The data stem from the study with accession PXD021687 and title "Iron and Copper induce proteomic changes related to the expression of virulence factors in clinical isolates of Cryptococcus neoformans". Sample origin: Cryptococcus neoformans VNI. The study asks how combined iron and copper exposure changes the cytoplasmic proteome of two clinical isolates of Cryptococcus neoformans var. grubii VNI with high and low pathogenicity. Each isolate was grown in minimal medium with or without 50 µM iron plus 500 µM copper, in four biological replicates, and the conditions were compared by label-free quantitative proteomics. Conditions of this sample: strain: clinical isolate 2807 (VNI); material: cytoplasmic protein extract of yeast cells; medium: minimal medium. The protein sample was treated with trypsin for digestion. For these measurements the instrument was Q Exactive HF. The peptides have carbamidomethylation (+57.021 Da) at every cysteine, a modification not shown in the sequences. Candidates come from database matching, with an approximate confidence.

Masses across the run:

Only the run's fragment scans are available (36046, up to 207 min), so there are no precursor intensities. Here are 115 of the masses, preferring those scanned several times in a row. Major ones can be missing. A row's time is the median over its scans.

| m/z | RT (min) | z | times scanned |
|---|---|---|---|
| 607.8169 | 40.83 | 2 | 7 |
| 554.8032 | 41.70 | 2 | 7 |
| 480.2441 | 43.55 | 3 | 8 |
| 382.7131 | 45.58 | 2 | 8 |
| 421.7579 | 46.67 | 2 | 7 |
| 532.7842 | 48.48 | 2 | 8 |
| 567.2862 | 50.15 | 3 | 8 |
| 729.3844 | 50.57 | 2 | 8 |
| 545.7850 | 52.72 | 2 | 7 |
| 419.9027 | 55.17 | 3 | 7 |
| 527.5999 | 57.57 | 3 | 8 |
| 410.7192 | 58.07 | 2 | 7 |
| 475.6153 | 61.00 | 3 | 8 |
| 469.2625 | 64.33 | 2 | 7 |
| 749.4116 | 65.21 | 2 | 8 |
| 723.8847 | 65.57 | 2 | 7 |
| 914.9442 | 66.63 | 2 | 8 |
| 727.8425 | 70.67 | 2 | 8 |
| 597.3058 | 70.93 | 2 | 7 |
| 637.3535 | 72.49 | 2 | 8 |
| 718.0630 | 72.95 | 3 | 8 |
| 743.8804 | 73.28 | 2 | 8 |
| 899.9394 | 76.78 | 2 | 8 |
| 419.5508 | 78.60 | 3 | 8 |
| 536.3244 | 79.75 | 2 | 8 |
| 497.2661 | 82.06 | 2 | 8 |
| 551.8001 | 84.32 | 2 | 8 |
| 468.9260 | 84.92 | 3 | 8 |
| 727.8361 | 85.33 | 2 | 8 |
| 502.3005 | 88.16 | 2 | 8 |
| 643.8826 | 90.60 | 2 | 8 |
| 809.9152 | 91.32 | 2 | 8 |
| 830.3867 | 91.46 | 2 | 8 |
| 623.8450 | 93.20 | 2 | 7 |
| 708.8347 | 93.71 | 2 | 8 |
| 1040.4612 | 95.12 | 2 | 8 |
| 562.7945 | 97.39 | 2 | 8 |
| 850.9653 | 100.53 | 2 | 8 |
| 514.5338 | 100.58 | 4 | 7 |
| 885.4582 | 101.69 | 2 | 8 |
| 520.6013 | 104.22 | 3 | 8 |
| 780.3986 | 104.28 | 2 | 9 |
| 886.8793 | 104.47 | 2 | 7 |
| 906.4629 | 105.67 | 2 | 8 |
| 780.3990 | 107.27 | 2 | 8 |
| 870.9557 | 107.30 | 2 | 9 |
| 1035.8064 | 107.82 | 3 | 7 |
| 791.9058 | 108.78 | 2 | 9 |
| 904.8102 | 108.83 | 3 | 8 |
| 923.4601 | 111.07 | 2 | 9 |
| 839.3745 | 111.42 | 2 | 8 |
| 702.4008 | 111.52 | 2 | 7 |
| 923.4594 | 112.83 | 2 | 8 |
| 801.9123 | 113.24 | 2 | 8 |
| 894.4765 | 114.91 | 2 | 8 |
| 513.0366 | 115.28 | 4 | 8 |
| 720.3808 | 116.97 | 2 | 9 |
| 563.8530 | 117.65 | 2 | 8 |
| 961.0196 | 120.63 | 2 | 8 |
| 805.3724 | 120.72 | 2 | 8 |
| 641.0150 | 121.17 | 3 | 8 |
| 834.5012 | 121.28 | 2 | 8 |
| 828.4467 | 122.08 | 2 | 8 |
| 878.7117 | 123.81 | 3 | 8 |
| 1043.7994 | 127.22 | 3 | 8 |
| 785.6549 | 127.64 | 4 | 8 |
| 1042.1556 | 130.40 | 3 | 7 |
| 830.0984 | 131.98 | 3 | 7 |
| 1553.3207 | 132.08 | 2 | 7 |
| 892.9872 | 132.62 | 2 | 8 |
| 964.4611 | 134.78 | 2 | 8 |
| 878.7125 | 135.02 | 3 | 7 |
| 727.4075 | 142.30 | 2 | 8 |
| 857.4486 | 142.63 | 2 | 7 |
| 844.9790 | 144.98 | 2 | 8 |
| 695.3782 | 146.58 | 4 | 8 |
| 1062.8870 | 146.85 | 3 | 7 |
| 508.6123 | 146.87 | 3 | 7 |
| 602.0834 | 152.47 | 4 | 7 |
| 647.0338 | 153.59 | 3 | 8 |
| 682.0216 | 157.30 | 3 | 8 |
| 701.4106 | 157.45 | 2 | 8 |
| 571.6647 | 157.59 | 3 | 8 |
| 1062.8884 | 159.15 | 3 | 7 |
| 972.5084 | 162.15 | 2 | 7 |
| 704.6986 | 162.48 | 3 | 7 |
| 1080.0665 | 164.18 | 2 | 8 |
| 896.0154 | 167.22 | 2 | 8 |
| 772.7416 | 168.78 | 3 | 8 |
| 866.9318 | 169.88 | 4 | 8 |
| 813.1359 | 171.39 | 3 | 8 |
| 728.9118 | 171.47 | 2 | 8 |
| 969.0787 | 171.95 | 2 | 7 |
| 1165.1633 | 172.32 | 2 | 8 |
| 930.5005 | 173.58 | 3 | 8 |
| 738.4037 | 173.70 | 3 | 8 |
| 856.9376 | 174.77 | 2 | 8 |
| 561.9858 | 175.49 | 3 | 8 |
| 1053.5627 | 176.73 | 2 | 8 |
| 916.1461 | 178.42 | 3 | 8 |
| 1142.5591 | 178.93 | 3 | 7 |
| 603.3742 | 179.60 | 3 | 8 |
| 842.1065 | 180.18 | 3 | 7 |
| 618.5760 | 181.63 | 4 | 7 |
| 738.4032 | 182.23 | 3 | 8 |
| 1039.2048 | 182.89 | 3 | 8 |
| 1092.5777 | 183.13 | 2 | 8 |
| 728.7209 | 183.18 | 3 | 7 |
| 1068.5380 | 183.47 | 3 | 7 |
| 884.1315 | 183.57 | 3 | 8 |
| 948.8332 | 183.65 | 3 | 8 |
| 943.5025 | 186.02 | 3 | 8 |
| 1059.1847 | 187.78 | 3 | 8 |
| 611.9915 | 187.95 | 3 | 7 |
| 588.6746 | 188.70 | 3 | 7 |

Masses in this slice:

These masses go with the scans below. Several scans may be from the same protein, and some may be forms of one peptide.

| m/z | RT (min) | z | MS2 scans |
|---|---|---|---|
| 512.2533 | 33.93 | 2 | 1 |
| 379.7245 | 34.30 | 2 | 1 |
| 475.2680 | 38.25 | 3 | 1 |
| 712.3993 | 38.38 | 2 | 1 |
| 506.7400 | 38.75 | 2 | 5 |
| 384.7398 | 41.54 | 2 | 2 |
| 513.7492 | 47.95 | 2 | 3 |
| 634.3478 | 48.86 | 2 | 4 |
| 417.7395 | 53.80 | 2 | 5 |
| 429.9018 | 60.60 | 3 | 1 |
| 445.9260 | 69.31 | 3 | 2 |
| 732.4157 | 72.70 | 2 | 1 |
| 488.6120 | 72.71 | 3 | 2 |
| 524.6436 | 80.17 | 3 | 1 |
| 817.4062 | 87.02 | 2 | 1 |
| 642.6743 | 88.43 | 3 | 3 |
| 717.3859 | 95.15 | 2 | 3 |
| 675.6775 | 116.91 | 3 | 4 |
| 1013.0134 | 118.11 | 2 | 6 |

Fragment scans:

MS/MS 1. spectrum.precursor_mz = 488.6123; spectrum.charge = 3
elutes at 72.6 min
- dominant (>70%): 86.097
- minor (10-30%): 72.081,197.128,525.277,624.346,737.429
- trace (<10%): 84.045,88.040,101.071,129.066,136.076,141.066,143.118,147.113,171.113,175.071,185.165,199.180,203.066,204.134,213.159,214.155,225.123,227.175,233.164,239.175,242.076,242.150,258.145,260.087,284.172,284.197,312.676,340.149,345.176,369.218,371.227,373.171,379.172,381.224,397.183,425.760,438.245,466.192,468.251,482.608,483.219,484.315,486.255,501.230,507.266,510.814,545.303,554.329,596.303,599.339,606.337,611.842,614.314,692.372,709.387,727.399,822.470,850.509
Annotation: 72.08 = V immonium, 84.05 = Q-17 immonium, 86.10 = L/I immonium, 88.04 = D immonium, 101.07 = a1, 143.12 = internal GL-28, 147.11 = y1, 171.11 = internal GL, 175.07 = internal DS-28, 185.17 = internal LV-28, 199.18 = internal LL-28, 203.07 = internal DS, 213.16 = internal LV, 214.16 = a2, 225.12 = b2-17, 227.18 = internal LL, 242.08 = internal DSG-18, 242.15 = b2, 258.15 = internal SGL, 260.09 = internal DSG, 284.17 = y2, 284.20 = internal GLL, 312.68 = y6^2, 340.15 = b3-17, 369.22 = y7^2, 371.23 = internal SGLL, 373.17 = internal LDSG, 379.17 = internal SGPH, 381.22 = y3, 425.76 = y8^2, 438.25 = y4, 482.61 = parent-18^3, 483.22 = b5-18, 501.23 = b5, 507.27 = y5-18, 510.81 = y10^2, 525.28 = y5, 554.33 = y11^2, 596.30 = b6-18, 606.34 = y6-18, 611.84 = y12^2, 614.31 = b6, 624.35 = y6, 709.39 = b7-18, 727.40 = b7, 737.43 = y7, 822.47 = b8-18, 850.51 = y8
Plausible peptides:
- QLDSGLLLVSGPHK, probability 99%
Source protein: 60S ribosomal protein L6 (CNAG_02234, J9VSJ2)

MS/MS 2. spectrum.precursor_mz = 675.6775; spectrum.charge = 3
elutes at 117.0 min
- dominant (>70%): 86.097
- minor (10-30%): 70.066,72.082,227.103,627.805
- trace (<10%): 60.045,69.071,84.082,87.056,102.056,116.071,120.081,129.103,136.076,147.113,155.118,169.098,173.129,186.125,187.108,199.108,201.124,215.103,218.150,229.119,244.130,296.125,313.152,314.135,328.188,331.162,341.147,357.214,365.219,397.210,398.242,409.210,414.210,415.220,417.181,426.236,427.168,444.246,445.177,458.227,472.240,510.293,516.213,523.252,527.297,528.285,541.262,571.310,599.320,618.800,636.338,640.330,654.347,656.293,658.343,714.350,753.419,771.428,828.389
Annotation: 60.05 = S immonium, 70.07 = P immonium, 72.08 = V immonium, 84.08 = K-17 immonium, 86.10 = L/I immonium, 87.06 = N immonium, 102.06 = E immonium, 120.08 = F immonium, 129.10 = y1-18, 136.08 = Y immonium, 147.11 = y1, 187.11 = a2, 199.11 = internal PE-28, 201.12 = y2-17, 215.10 = b2, 218.15 = y2, 227.10 = internal PE, 229.12 = internal DI, 244.13 = internal SGV, 296.13 = internal PES-18, 314.14 = internal PES, 328.19 = b3, 331.16 = internal SGVS, 357.21 = internal ISGV, 365.22 = y3, 397.21 = b4-18, 415.22 = b4, 444.25 = a5, 472.24 = b5, 528.29 = y4, 541.26 = internal PESIN, 571.31 = b6, 599.32 = y5, 618.80 = y11-18^2, 627.81 = y11^2, 640.33 = b7-18, 656.29 = internal PESIND, 658.34 = b7, 714.35 = y6, 753.42 = b8-18, 771.43 = b8, 828.39 = y7
Plausible peptides:
- VDISGVSIPESINDAYFAK, probability 99%
Source protein: 60S ribosomal protein L6 (CNAG_02234, J9VSJ2)

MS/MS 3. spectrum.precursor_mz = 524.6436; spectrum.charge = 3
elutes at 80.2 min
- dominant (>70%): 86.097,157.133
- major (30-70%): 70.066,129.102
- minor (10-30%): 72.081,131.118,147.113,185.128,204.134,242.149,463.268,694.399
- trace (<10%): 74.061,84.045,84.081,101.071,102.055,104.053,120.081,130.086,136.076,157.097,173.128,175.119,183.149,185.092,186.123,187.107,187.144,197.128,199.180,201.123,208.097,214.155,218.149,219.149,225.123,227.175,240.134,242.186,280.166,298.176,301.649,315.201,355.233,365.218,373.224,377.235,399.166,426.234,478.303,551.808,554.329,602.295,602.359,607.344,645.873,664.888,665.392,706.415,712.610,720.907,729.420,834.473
Annotation: 70.07 = P immonium, 72.08 = V immonium, 74.06 = y1^2, 84.05 = E-18 immonium, 84.08 = K-17 immonium, 86.10 = L/I immonium, 101.07 = Q immonium, 102.06 = E immonium, 120.08 = F immonium, 129.10 = y1-18, 130.09 = y1-17, 147.11 = y1, 157.10 = internal PS-28, 157.13 = a2, 185.09 = internal PS, 185.13 = b2, 186.12 = internal KG, 201.12 = y2-17, 214.16 = internal LQ-28, 218.15 = y2, 242.15 = internal LQ, 280.17 = internal IPS-18, 298.18 = internal IPS, 365.22 = y3, 426.23 = internal PSLQ, 463.27 = y13^3, 478.30 = y4, 554.33 = internal PSLQK, 602.36 = y11^2, 607.34 = y5, 645.87 = y12^2, 694.40 = y13^2, 706.42 = y6, 834.47 = y8
Plausible peptides:
- AIPSLQKGAVEIFAK, probability 99%
Source protein: Catalase (CNAG_05256, J9VJW0)

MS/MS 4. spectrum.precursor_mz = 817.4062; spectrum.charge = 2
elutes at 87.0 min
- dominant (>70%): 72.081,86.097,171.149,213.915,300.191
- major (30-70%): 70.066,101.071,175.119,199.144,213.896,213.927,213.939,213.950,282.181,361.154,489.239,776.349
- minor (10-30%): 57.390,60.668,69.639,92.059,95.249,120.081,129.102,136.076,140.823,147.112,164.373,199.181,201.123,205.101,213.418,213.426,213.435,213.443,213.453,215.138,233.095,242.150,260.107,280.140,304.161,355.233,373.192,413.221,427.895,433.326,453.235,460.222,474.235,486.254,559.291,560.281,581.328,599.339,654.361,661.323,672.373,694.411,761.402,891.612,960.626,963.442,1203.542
Annotation: 72.08 = V immonium, 86.10 = L/I immonium, 101.07 = Q immonium, 171.15 = a2, 175.12 = y1, 199.14 = b2, 282.18 = b3-18, 300.19 = b3, 304.16 = y2, 361.15 = internal TMQ, 373.19 = internal MQL, 413.22 = b4-18, 460.22 = internal VTMQ, 474.24 = internal TMQL, 489.24 = y4, 559.29 = b5, 560.28 = y5, 654.36 = b6-18, 661.32 = y6, 672.37 = b6, 776.35 = y7
Plausible peptides:
- VVTMQLWDTAGQER, probability 99%
Source protein: RAB small monomeric GTPase (CNAG_02575, J9VI51)

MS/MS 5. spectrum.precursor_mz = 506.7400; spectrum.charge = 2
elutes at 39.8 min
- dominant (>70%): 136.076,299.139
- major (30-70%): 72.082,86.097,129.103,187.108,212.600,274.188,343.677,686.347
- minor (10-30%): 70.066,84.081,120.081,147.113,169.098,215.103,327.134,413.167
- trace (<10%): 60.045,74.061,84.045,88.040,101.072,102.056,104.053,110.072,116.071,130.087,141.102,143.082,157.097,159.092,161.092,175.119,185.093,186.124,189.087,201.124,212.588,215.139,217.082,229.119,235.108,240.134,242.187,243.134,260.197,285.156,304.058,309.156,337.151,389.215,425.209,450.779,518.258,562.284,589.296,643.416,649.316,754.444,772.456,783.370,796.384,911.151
Annotation: 70.07 = P immonium, 72.08 = V immonium, 84.05 = E-18 immonium, 88.04 = D immonium, 102.06 = E immonium, 136.08 = Y immonium, 141.10 = internal PA-28, 169.10 = internal PA, 175.12 = y1, 187.11 = internal DV-28, 215.10 = internal DV, 274.19 = y2, 299.14 = a2, 327.13 = b2, 343.68 = y6^2, 389.22 = y3, 413.17 = internal PAED, 425.21 = y7^2, 518.26 = y4, 589.30 = y5, 686.35 = y6
Plausible peptides:
- YYPAEDVR, probability 99%
Source protein: 60S ribosomal protein L6 (CNAG_02234, J9VSJ2)

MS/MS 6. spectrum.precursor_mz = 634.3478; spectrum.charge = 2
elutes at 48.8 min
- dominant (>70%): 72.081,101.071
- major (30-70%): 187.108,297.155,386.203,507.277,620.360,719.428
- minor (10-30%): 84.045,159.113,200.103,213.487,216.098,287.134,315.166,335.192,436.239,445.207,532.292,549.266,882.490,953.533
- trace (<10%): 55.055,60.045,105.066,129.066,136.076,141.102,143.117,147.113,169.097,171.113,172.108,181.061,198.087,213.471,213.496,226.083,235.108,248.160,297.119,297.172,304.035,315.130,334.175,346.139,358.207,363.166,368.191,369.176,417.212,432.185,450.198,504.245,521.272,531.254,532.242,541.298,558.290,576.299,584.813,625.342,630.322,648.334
Annotation: 60.05 = S immonium, 72.08 = V immonium, 84.05 = Q-17 immonium, 101.07 = Q immonium, 136.08 = Y immonium, 147.11 = y1, 159.11 = a2, 169.10 = b2-18, 172.11 = internal QA-28, 187.11 = b2, 198.09 = internal SQ-18, 200.10 = internal QA, 216.10 = internal SQ, 235.11 = internal AY, 248.16 = y2, 287.13 = internal SQA, 297.16 = b3-18, 315.17 = b3, 334.18 = internal AYV, 335.19 = y3, 358.21 = a4, 363.17 = internal QAY, 368.19 = b4-18, 369.18 = b4-17, 386.20 = b4, 436.24 = y4, 450.20 = internal SQAY, 507.28 = y5, 521.27 = a5, 531.25 = b5-18, 532.24 = b5-17, 532.29 = y10-18^2, 541.30 = y10^2, 549.27 = b5, 576.30 = y11-17^2, 584.81 = y11^2, 620.36 = y6, 625.34 = parent-18^2, 630.32 = b6-18, 648.33 = b6, 719.43 = y7, 882.49 = y8, 953.53 = y9
Plausible peptides:
- VSQAYVIATSTK, probability 99%
Source protein: 60S ribosomal protein L6 (CNAG_02234, J9VSJ2)

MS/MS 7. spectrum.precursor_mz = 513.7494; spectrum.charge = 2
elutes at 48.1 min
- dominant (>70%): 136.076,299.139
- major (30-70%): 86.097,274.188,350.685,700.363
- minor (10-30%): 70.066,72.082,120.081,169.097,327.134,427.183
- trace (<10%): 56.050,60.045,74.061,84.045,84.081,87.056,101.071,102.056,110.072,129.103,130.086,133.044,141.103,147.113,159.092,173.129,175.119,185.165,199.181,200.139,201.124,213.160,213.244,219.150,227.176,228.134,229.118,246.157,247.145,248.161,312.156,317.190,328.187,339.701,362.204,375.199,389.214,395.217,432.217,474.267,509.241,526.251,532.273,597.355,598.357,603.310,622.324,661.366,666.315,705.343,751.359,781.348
Compared with scan 5, the neutral mass is about 14.02 Da heavier. Shared peaks include that scan's b2, y1, y2 and y3. Shifted by that mass, divided by the ion's charge: scan 5's y4 to 532.27, y5 to 603.31, y6 to 700.36, y6^2 to 350.69, y7^2 to 432.22.
Annotation: 70.07 = P immonium, 72.08 = V immonium, 136.08 = Y immonium, 141.10 = internal PA-28, 169.10 = internal PA, 175.12 = y1, 274.19 = y2, 299.14 = a2, 312.16 = internal PAE[Methyl], 327.13 = b2, 350.69 = y6^2, 389.21 = y3, 427.18 = internal PAE[Methyl]D, 432.22 = y7^2, 526.25 = internal PAE[Methyl]DV, 532.27 = y4, 603.31 = y5, 700.36 = y6
Plausible peptides:
- YYPAE[Methyl]DVR, probability 90%
Source protein: 60S ribosomal protein L6 (CNAG_02234, J9VSJ2)

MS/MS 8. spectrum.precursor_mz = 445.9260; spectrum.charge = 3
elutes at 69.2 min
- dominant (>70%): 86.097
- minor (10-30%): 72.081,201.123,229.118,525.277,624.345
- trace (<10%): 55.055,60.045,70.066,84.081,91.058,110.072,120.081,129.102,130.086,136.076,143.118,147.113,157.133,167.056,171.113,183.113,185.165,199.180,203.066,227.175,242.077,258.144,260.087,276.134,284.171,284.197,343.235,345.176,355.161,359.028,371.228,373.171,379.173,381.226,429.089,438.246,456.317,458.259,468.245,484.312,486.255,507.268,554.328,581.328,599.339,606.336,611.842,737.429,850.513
Relative to scan 1, this peptide measures about 128.06 Da lighter. The peaks in common include scan 1's y3, y4, y5, y6, y7, y8, y11^2 and y12^2. Shifted by that mass: that scan's b5 to 373.17 (b4 here), b6 to 486.26 (b5 here), b7 to 599.34 (b6 here).
Annotation: 60.05 = S immonium, 70.07 = P immonium, 72.08 = V immonium, 84.08 = K-17 immonium, 86.10 = L/I immonium, 110.07 = H immonium, 129.10 = y1-18, 130.09 = y1-17, 143.12 = internal GL-28, 147.11 = y1, 171.11 = internal GL, 199.18 = internal LL-28, 201.12 = a2, 203.07 = internal DS, 227.18 = internal LL, 229.12 = b2, 242.08 = internal DSG-18, 258.14 = internal SGL, 260.09 = internal DSG, 284.17 = y2, 284.20 = internal GLL, 345.18 = a4, 355.16 = b4-18, 371.23 = internal SGLL, 373.17 = b4, 379.17 = internal SGPH, 381.23 = y3, 438.25 = y4, 458.26 = a5, 468.25 = b5-18, 486.26 = b5, 507.27 = y5-18, 525.28 = y5, 554.33 = y11^2, 581.33 = b6-18, 599.34 = b6, 606.34 = y6-18, 611.84 = y12^2, 624.35 = y6, 737.43 = y7, 850.51 = y8
Plausible peptides:
- LDSGLLLVSGPHK, probability 99%
Source protein: 60S ribosomal protein L6 (CNAG_02234, J9VSJ2)

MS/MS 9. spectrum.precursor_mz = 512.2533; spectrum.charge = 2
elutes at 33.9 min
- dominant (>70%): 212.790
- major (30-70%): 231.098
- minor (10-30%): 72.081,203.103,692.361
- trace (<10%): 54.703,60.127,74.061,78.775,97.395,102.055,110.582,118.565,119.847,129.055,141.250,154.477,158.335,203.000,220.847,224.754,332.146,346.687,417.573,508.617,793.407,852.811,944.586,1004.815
Annotation: 74.06 = a1, 102.06 = E immonium, 203.10 = a2, 231.10 = b2, 332.15 = b3, 346.69 = y6^2, 692.36 = y6, 793.41 = y7
Plausible peptides:
- TETPAFTEK, probability 90%
Source protein: 60S ribosomal protein L6 (CNAG_02234, J9VSJ2)

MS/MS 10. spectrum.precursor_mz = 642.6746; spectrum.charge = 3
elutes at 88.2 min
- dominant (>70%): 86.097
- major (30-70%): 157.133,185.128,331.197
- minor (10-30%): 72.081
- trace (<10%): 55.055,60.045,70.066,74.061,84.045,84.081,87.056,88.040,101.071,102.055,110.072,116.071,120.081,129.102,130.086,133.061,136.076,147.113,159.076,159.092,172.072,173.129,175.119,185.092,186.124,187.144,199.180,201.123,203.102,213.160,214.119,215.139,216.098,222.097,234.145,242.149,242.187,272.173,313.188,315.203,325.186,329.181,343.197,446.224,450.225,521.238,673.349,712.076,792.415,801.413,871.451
Annotation: 60.05 = S immonium, 72.08 = V immonium, 74.06 = y1^2, 84.05 = Q-17 immonium, 84.08 = K-17 immonium, 87.06 = N immonium, 101.07 = a1, 120.08 = F immonium, 129.10 = y1-18, 130.09 = y1-17, 147.11 = y1, 234.15 = y2, 325.19 = y6^2, 329.18 = b3, 450.23 = b8-18^2
Plausible peptides:
- QVTMVAMRNVFKVMGSK, probability 25%
- something unlisted, probability 75%
Source protein: Chromatin structure-remodeling complex protein RSC7 (CNAG_00372, J9VDY8), if the peptide is right

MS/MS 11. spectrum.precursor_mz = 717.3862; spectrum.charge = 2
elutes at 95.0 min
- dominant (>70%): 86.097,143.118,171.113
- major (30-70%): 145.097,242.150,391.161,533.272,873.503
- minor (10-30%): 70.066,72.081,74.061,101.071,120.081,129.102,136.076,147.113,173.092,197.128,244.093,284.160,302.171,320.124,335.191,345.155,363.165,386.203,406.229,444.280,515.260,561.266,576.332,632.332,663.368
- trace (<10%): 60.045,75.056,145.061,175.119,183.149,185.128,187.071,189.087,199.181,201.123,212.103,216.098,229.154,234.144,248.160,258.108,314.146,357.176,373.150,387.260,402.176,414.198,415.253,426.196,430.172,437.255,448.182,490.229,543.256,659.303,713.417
Annotation: none
Plausible peptides: unassigned

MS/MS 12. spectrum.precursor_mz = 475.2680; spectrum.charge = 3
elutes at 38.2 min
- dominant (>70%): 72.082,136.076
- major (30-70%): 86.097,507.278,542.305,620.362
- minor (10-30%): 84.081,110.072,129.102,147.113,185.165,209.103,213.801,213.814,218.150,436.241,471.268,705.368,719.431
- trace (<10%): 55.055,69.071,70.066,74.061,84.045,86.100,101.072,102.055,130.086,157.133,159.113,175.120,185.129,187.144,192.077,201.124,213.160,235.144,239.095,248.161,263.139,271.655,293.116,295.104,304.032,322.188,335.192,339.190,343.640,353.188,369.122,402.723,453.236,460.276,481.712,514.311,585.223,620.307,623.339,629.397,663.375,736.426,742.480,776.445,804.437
Against scan 6, this peptide measures about 156.10 Da heavier. Recurring here: that scan's y1, y2, y3, y4, y5, y6 and y7. Shifted by that mass: scan 6's b3 to 471.27 (b4 here), b4 to 542.31 (b5 here), b5 to 705.37 (b6 here), b6 to 804.44 (b7 here).
Annotation: 72.08 = V immonium, 74.06 = y1^2, 84.05 = Q-17 immonium, 84.08 = K-17 immonium, 86.10 = L/I immonium, 101.07 = Q immonium, 129.10 = y1-18, 130.09 = y1-17, 136.08 = Y immonium, 147.11 = y1, 157.13 = internal IA-28, 185.13 = internal IA, 185.17 = internal VI-28, 213.16 = internal VI, 248.16 = y2, 263.14 = b5-17^2, 271.66 = b5^2, 335.19 = y3, 353.19 = b6^2, 402.72 = b7^2, 436.24 = y4, 471.27 = b4, 507.28 = y5, 514.31 = a5, 542.31 = b5, 620.36 = y6, 705.37 = b6, 719.43 = y7, 776.45 = a7, 804.44 = b7
Plausible peptides:
- RVSQAYVIATSTK, probability 99%
Source protein: 60S ribosomal protein L6 (CNAG_02234, J9VSJ2)

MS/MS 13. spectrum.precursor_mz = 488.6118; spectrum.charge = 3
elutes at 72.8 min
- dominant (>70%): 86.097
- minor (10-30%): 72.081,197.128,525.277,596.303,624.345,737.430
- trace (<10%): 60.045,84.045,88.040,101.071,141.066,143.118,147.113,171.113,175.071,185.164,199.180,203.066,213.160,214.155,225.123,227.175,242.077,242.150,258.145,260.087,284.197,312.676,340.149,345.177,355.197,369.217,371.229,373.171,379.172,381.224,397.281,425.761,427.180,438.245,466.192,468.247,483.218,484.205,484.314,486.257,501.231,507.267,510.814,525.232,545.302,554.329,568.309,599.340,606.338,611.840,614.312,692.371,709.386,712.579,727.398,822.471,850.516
Same precursor as scan 1 and at about the same time. Recurring here: scan 1's y6^2, y7, y7^2, y8, y8^2, y10^2, y11^2 and y12^2.
Annotation: 60.05 = S immonium, 72.08 = V immonium, 84.05 = Q-17 immonium, 86.10 = L/I immonium, 88.04 = D immonium, 101.07 = a1, 143.12 = internal GL-28, 147.11 = y1, 171.11 = internal GL, 175.07 = internal DS-28, 185.16 = internal LV-28, 199.18 = internal LL-28, 203.07 = internal DS, 213.16 = internal LV, 214.16 = a2, 225.12 = b2-17, 227.18 = internal LL, 242.08 = internal DSG-18, 242.15 = b2, 258.15 = internal SGL, 260.09 = internal DSG, 284.20 = internal GLL, 312.68 = y6^2, 340.15 = b3-17, 369.22 = y7^2, 371.23 = internal SGLL, 373.17 = internal LDSG, 379.17 = internal SGPH, 381.22 = y3, 397.28 = internal GLLL, 425.76 = y8^2, 427.18 = b4-17, 438.25 = y4, 483.22 = b5-18, 484.21 = b5-17, 501.23 = b5, 507.27 = y5-18, 510.81 = y10^2, 525.28 = y5, 554.33 = y11^2, 596.30 = b6-18, 606.34 = y6-18, 611.84 = y12^2, 614.31 = b6, 624.35 = y6, 709.39 = b7-18, 727.40 = b7, 737.43 = y7, 822.47 = b8-18, 850.52 = y8
Plausible peptides:
- QLDSGLLLVSGPHK, probability 99%
Source protein: 60S ribosomal protein L6 (CNAG_02234, J9VSJ2)

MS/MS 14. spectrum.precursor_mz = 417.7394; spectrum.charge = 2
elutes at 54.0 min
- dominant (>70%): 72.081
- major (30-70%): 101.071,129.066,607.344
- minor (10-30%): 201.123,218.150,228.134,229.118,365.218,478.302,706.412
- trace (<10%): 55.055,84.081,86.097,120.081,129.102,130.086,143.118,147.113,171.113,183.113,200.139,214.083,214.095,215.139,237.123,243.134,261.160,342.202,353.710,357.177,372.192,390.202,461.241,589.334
Relative to scan 3, this peptide measures about 737.44 Da lighter. Recurring here: that scan's y1, y2, y3, y4, y5 and y6.
Annotation: 72.08 = V immonium, 84.08 = K-17 immonium, 86.10 = L/I immonium, 101.07 = a2, 120.08 = F immonium, 129.07 = b2, 129.10 = y1-18, 130.09 = y1-17, 143.12 = internal AV-28, 147.11 = y1, 171.11 = internal AV, 200.14 = a3, 201.12 = y2-17, 215.14 = internal EI-28, 218.15 = y2, 228.13 = b3, 229.12 = internal VE, 243.13 = internal EI, 261.16 = internal IF, 342.20 = internal VEI, 353.71 = y6^2, 357.18 = b4, 365.22 = y3, 372.19 = internal EIF-18, 390.20 = internal EIF, 461.24 = internal EIFA, 478.30 = y4, 589.33 = y5-18, 607.34 = y5, 706.41 = y6
Plausible peptides:
- GAVEIFAK, probability 99%
Source protein: Catalase (CNAG_05256, J9VJW0)

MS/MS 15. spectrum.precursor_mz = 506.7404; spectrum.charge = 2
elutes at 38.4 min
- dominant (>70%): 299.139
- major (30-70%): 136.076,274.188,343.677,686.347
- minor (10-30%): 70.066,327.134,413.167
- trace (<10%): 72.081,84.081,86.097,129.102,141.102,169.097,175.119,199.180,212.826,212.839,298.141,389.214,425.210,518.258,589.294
The same precursor as scan 5. The peaks in common include that scan's y1, y2, y3, y4, y5, y6, y6^2 and y7^2.
Annotation: 70.07 = P immonium, 72.08 = V immonium, 136.08 = Y immonium, 141.10 = internal PA-28, 169.10 = internal PA, 175.12 = y1, 274.19 = y2, 298.14 = internal PAE, 299.14 = a2, 327.13 = b2, 343.68 = y6^2, 389.21 = y3, 413.17 = internal PAED, 425.21 = y7^2, 518.26 = y4, 589.29 = y5, 686.35 = y6
Plausible peptides:
- YYPAEDVR, probability 99%
Source protein: 60S ribosomal protein L6 (CNAG_02234, J9VSJ2)

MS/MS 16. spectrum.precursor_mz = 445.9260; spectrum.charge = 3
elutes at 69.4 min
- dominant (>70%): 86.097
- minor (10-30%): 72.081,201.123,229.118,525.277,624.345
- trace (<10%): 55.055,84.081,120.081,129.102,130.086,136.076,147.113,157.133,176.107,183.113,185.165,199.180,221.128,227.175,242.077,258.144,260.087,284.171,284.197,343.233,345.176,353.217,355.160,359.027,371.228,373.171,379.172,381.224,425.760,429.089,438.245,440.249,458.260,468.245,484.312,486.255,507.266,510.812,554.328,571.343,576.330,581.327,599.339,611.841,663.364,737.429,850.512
Same precursor as scan 8 and at about the same time. Recurring here: scan 8's y3, y4, y5, y6, y7, y8, y11^2 and y12^2.
Annotation: 72.08 = V immonium, 84.08 = K-17 immonium, 86.10 = L/I immonium, 129.10 = y1-18, 130.09 = y1-17, 147.11 = y1, 199.18 = internal LL-28, 201.12 = a2, 227.18 = internal LL, 229.12 = b2, 242.08 = internal DSG-18, 258.14 = internal SGL, 260.09 = internal DSG, 284.17 = y2, 284.20 = internal GLL, 345.18 = a4, 355.16 = b4-18, 371.23 = internal SGLL, 373.17 = b4, 379.17 = internal SGPH, 381.22 = y3, 425.76 = y8^2, 438.25 = y4, 440.25 = parent-17^3, 458.26 = a5, 468.25 = b5-18, 486.26 = b5, 507.27 = y5-18, 510.81 = y10^2, 525.28 = y5, 554.33 = y11^2, 571.34 = a6, 581.33 = b6-18, 599.34 = b6, 611.84 = y12^2, 624.35 = y6, 737.43 = y7, 850.51 = y8
Plausible peptides:
- LDSGLLLVSGPHK, probability 99%
Source protein: 60S ribosomal protein L6 (CNAG_02234, J9VSJ2)

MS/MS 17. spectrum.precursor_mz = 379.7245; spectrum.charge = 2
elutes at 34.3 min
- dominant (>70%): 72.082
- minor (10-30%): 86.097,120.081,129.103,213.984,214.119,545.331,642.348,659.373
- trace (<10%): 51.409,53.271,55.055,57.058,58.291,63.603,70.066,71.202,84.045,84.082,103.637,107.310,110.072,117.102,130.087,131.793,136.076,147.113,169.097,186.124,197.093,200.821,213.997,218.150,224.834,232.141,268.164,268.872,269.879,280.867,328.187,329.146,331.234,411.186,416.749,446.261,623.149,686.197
Annotation: 72.08 = V immonium, 84.08 = K-17 immonium, 86.10 = L/I immonium, 129.10 = y1-18, 130.09 = y1-17, 147.11 = y1, 186.12 = a2, 197.09 = b2-17, 214.12 = b2, 218.15 = y2, 328.19 = internal VDL, 329.15 = internal NVD, 331.23 = y3, 411.19 = b4-17, 446.26 = y4, 545.33 = y5, 642.35 = y6-17, 659.37 = y6
Plausible peptides:
- VNVDLAK, probability 99%
Source protein: Catalase (CNAG_05256, J9VJW0)

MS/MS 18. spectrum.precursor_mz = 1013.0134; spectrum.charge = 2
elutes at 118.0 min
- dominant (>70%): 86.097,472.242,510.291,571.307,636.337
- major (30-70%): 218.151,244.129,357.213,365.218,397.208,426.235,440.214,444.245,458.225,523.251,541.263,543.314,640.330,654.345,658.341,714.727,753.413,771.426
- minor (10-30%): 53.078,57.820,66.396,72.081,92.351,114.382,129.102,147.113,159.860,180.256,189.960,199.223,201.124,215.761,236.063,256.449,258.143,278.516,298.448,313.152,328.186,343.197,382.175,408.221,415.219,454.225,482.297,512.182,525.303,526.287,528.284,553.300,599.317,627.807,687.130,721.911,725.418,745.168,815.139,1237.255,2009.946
Same neutral mass as scan 2, in a different charge state. Recurring here: scan 2's b7, b8, y1, y2, y3, y4, y5 and y11^2.
Annotation: 72.08 = V immonium, 86.10 = L/I immonium, 129.10 = y1-18, 147.11 = y1, 201.12 = y2-17, 218.15 = y2, 244.13 = internal SGV, 258.14 = internal ISG, 328.19 = b3, 357.21 = internal ISGV, 365.22 = y3, 382.18 = internal AYF, 397.21 = b4-18, 415.22 = b4, 444.25 = a5, 454.23 = b5-18, 472.24 = b5, 528.28 = y4, 541.26 = internal PESIN, 543.31 = a6, 553.30 = b6-18, 571.31 = b6, 599.32 = y5, 627.81 = y11^2, 640.33 = b7-18, 658.34 = b7, 753.41 = b8-18, 771.43 = b8
Plausible peptides:
- VDISGVSIPESINDAYFAK, probability 99%
Source protein: 60S ribosomal protein L6 (CNAG_02234, J9VSJ2)

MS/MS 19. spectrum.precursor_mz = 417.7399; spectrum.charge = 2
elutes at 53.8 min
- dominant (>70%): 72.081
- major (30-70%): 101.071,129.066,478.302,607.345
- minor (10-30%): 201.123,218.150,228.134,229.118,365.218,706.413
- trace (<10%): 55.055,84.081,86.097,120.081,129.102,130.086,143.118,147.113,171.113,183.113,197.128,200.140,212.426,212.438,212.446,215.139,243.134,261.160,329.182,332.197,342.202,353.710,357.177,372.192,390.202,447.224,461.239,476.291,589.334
The same precursor as scan 14 and at about the same time. Recurring here: that scan's b4, y1, y2, y3, y4, y5, y6 and y6^2.
Annotation: 72.08 = V immonium, 84.08 = K-17 immonium, 86.10 = L/I immonium, 101.07 = a2, 120.08 = F immonium, 129.07 = b2, 129.10 = y1-18, 130.09 = y1-17, 143.12 = internal AV-28, 147.11 = y1, 171.11 = internal AV, 200.14 = a3, 201.12 = y2-17, 215.14 = internal EI-28, 218.15 = y2, 228.13 = b3, 229.12 = internal VE, 243.13 = internal EI, 261.16 = internal IF, 329.18 = a4, 332.20 = internal IFA, 342.20 = internal VEI, 353.71 = y6^2, 357.18 = b4, 365.22 = y3, 372.19 = internal EIF-18, 390.20 = internal EIF, 461.24 = internal EIFA, 478.30 = y4, 589.33 = y5-18, 607.35 = y5, 706.41 = y6
Plausible peptides:
- GAVEIFAK, probability 99%
Source protein: Catalase (CNAG_05256, J9VJW0)

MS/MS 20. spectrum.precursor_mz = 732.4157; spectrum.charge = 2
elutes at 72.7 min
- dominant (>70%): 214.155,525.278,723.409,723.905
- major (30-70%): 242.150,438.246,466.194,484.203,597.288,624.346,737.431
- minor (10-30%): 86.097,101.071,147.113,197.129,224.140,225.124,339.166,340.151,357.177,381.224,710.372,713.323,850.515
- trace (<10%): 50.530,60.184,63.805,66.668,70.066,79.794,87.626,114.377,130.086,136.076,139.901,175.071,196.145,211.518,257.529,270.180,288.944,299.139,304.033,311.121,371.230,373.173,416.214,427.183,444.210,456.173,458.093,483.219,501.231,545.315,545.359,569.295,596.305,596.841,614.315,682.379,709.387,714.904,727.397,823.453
The same neutral mass as scan 1, in a different charge state and at about the same time. Recurring here: that scan's b7, y1, y3, y4, y5, y6, y7 and y8.
Annotation: 70.07 = P immonium, 86.10 = L/I immonium, 101.07 = a1, 130.09 = y1-17, 147.11 = y1, 214.16 = a2, 224.14 = b2-18, 225.12 = b2-17, 242.15 = b2, 339.17 = b3-18, 340.15 = b3-17, 357.18 = b3, 371.23 = internal SGLL, 373.17 = internal LDSG, 381.22 = y3, 416.21 = a4, 427.18 = b4-17, 438.25 = y4, 444.21 = b4, 483.22 = b5-18, 484.20 = b5-17, 501.23 = b5, 525.28 = y5, 596.31 = b6-18, 597.29 = b6-17, 614.32 = b6, 624.35 = y6, 709.39 = b7-18, 710.37 = b7-17, 723.41 = parent-18^2, 723.91 = parent-17^2, 727.40 = b7, 737.43 = y7, 823.45 = b8-17, 850.52 = y8
Plausible peptides:
- QLDSGLLLVSGPHK, probability 99%
Source protein: 60S ribosomal protein L6 (CNAG_02234, J9VSJ2)

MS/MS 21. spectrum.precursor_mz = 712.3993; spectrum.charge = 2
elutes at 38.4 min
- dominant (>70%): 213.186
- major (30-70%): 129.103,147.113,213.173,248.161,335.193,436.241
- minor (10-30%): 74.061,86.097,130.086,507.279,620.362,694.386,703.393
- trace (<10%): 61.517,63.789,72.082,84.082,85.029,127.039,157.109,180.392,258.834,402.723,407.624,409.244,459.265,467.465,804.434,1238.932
Same neutral mass as scan 12, in a different charge state and at about the same time. Shared peaks include that scan's b7, b7^2, y1, y2, y3, y4, y5 and y6.
Annotation: 72.08 = V immonium, 74.06 = T immonium, 84.08 = K-17 immonium, 86.10 = L/I immonium, 129.10 = y1-18, 130.09 = y1-17, 147.11 = y1, 248.16 = y2, 335.19 = y3, 402.72 = b7^2, 436.24 = y4, 459.27 = b8^2, 507.28 = y5, 620.36 = y6, 703.39 = parent-18^2, 804.43 = b7
Plausible peptides:
- RVSQAYVIATSTK, probability 99%
Source protein: 60S ribosomal protein L6 (CNAG_02234, J9VSJ2)

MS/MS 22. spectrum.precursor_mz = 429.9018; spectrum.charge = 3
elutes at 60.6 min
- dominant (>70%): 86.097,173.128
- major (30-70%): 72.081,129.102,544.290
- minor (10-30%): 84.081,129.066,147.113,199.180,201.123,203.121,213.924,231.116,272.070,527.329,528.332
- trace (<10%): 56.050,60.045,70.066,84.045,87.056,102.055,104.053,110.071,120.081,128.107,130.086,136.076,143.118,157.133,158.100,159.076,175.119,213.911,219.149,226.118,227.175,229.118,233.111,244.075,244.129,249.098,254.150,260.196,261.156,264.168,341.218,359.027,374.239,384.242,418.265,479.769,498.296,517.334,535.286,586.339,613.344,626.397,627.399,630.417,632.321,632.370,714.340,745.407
Annotation: 60.05 = a1, 84.05 = E-18 immonium, 84.08 = K-17 immonium, 86.10 = L/I immonium, 87.06 = N immonium, 102.06 = E immonium, 129.10 = y1-18, 130.09 = y1-17, 147.11 = y1, 173.13 = a2, 201.12 = b2, 244.13 = y2-17, 261.16 = y2, 374.24 = y3, 479.77 = y8^2, 535.29 = y9-18^2, 544.29 = y9^2
Plausible peptides:
- SIEDRLAELNK, probability 99%
Source protein: Catalase (CNAG_05256, J9VJW0)

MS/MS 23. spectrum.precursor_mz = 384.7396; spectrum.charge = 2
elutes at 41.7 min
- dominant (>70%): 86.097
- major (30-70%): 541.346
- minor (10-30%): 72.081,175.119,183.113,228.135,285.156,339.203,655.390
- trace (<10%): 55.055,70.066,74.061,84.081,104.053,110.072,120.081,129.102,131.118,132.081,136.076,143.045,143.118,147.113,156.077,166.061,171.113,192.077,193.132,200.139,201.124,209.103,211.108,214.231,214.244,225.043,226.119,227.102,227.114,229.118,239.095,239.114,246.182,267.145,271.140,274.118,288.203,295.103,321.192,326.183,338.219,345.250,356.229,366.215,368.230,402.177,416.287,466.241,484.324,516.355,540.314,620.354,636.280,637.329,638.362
Annotation: 70.07 = P immonium, 72.08 = V immonium, 86.10 = L/I immonium, 175.12 = y1, 200.14 = a2, 211.11 = b2-17, 228.14 = b2, 267.15 = b3-18, 271.14 = internal NGV, 285.16 = b3, 288.20 = y2, 366.22 = b4-18, 368.23 = y3-17, 484.32 = y4, 541.35 = y5, 638.36 = y6-17, 655.39 = y6
Plausible peptides:
- LNGVPLR, probability 99%
Source protein: 60S ribosomal protein L6 (CNAG_02234, J9VSJ2)

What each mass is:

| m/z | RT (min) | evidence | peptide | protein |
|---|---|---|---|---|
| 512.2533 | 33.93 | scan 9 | TETPAFTEK | 60S ribosomal protein L6 (J9VSJ2) |
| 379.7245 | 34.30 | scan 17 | VNVDLAK | Catalase (J9VJW0) |
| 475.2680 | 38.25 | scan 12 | RVSQAYVIATSTK | 60S ribosomal protein L6 (J9VSJ2) |
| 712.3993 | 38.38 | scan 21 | RVSQAYVIATSTK | 60S ribosomal protein L6 (J9VSJ2) |
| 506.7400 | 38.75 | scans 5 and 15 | YYPAEDVR | 60S ribosomal protein L6 (J9VSJ2) |
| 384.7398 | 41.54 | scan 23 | LNGVPLR | 60S ribosomal protein L6 (J9VSJ2) |
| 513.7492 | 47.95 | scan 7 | YYPAE[Methyl]DVR | 60S ribosomal protein L6 (J9VSJ2) |
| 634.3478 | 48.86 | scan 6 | VSQAYVIATSTK | 60S ribosomal protein L6 (J9VSJ2) |
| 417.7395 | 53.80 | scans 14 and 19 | GAVEIFAK | Catalase (J9VJW0) |
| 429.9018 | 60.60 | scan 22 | SIEDRLAELNK | Catalase (J9VJW0) |
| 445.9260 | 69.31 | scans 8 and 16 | LDSGLLLVSGPHK | 60S ribosomal protein L6 (J9VSJ2) |
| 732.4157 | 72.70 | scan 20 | QLDSGLLLVSGPHK | 60S ribosomal protein L6 (J9VSJ2) |
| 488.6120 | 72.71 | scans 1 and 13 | QLDSGLLLVSGPHK | 60S ribosomal protein L6 (J9VSJ2) |
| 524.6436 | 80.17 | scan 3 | AIPSLQKGAVEIFAK | Catalase (J9VJW0) |
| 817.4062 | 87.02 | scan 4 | VVTMQLWDTAGQER | RAB small monomeric GTPase (J9VI51) |
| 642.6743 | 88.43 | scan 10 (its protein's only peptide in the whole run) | QVTMVAMRNVFKVMGSK (only a guess) | Chromatin structure-remodeling complex protein RSC7 (J9VDY8), if the peptide is right (rests on one peptide) |
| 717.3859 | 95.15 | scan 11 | no label | - |
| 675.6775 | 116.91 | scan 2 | VDISGVSIPESINDAYFAK | 60S ribosomal protein L6 (J9VSJ2) |
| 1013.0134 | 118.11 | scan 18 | VDISGVSIPESINDAYFAK | 60S ribosomal protein L6 (J9VSJ2) |

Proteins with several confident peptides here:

- Scans 1, 2, 5, 6, 7, 8, 9, 12, 13, 15, 16, 18, 20, 21 and 23: 8 peptides of 60S ribosomal protein L6 (CNAG_02234, J9VSJ2). These scans cover residues 38-46, 67-74 and 115-167 of its 235 residues.
- Scans 3, 14, 17, 19 and 22: 4 peptides of Catalase (CNAG_05256, J9VJW0). These scans cover residues 464-496 of its 498 residues.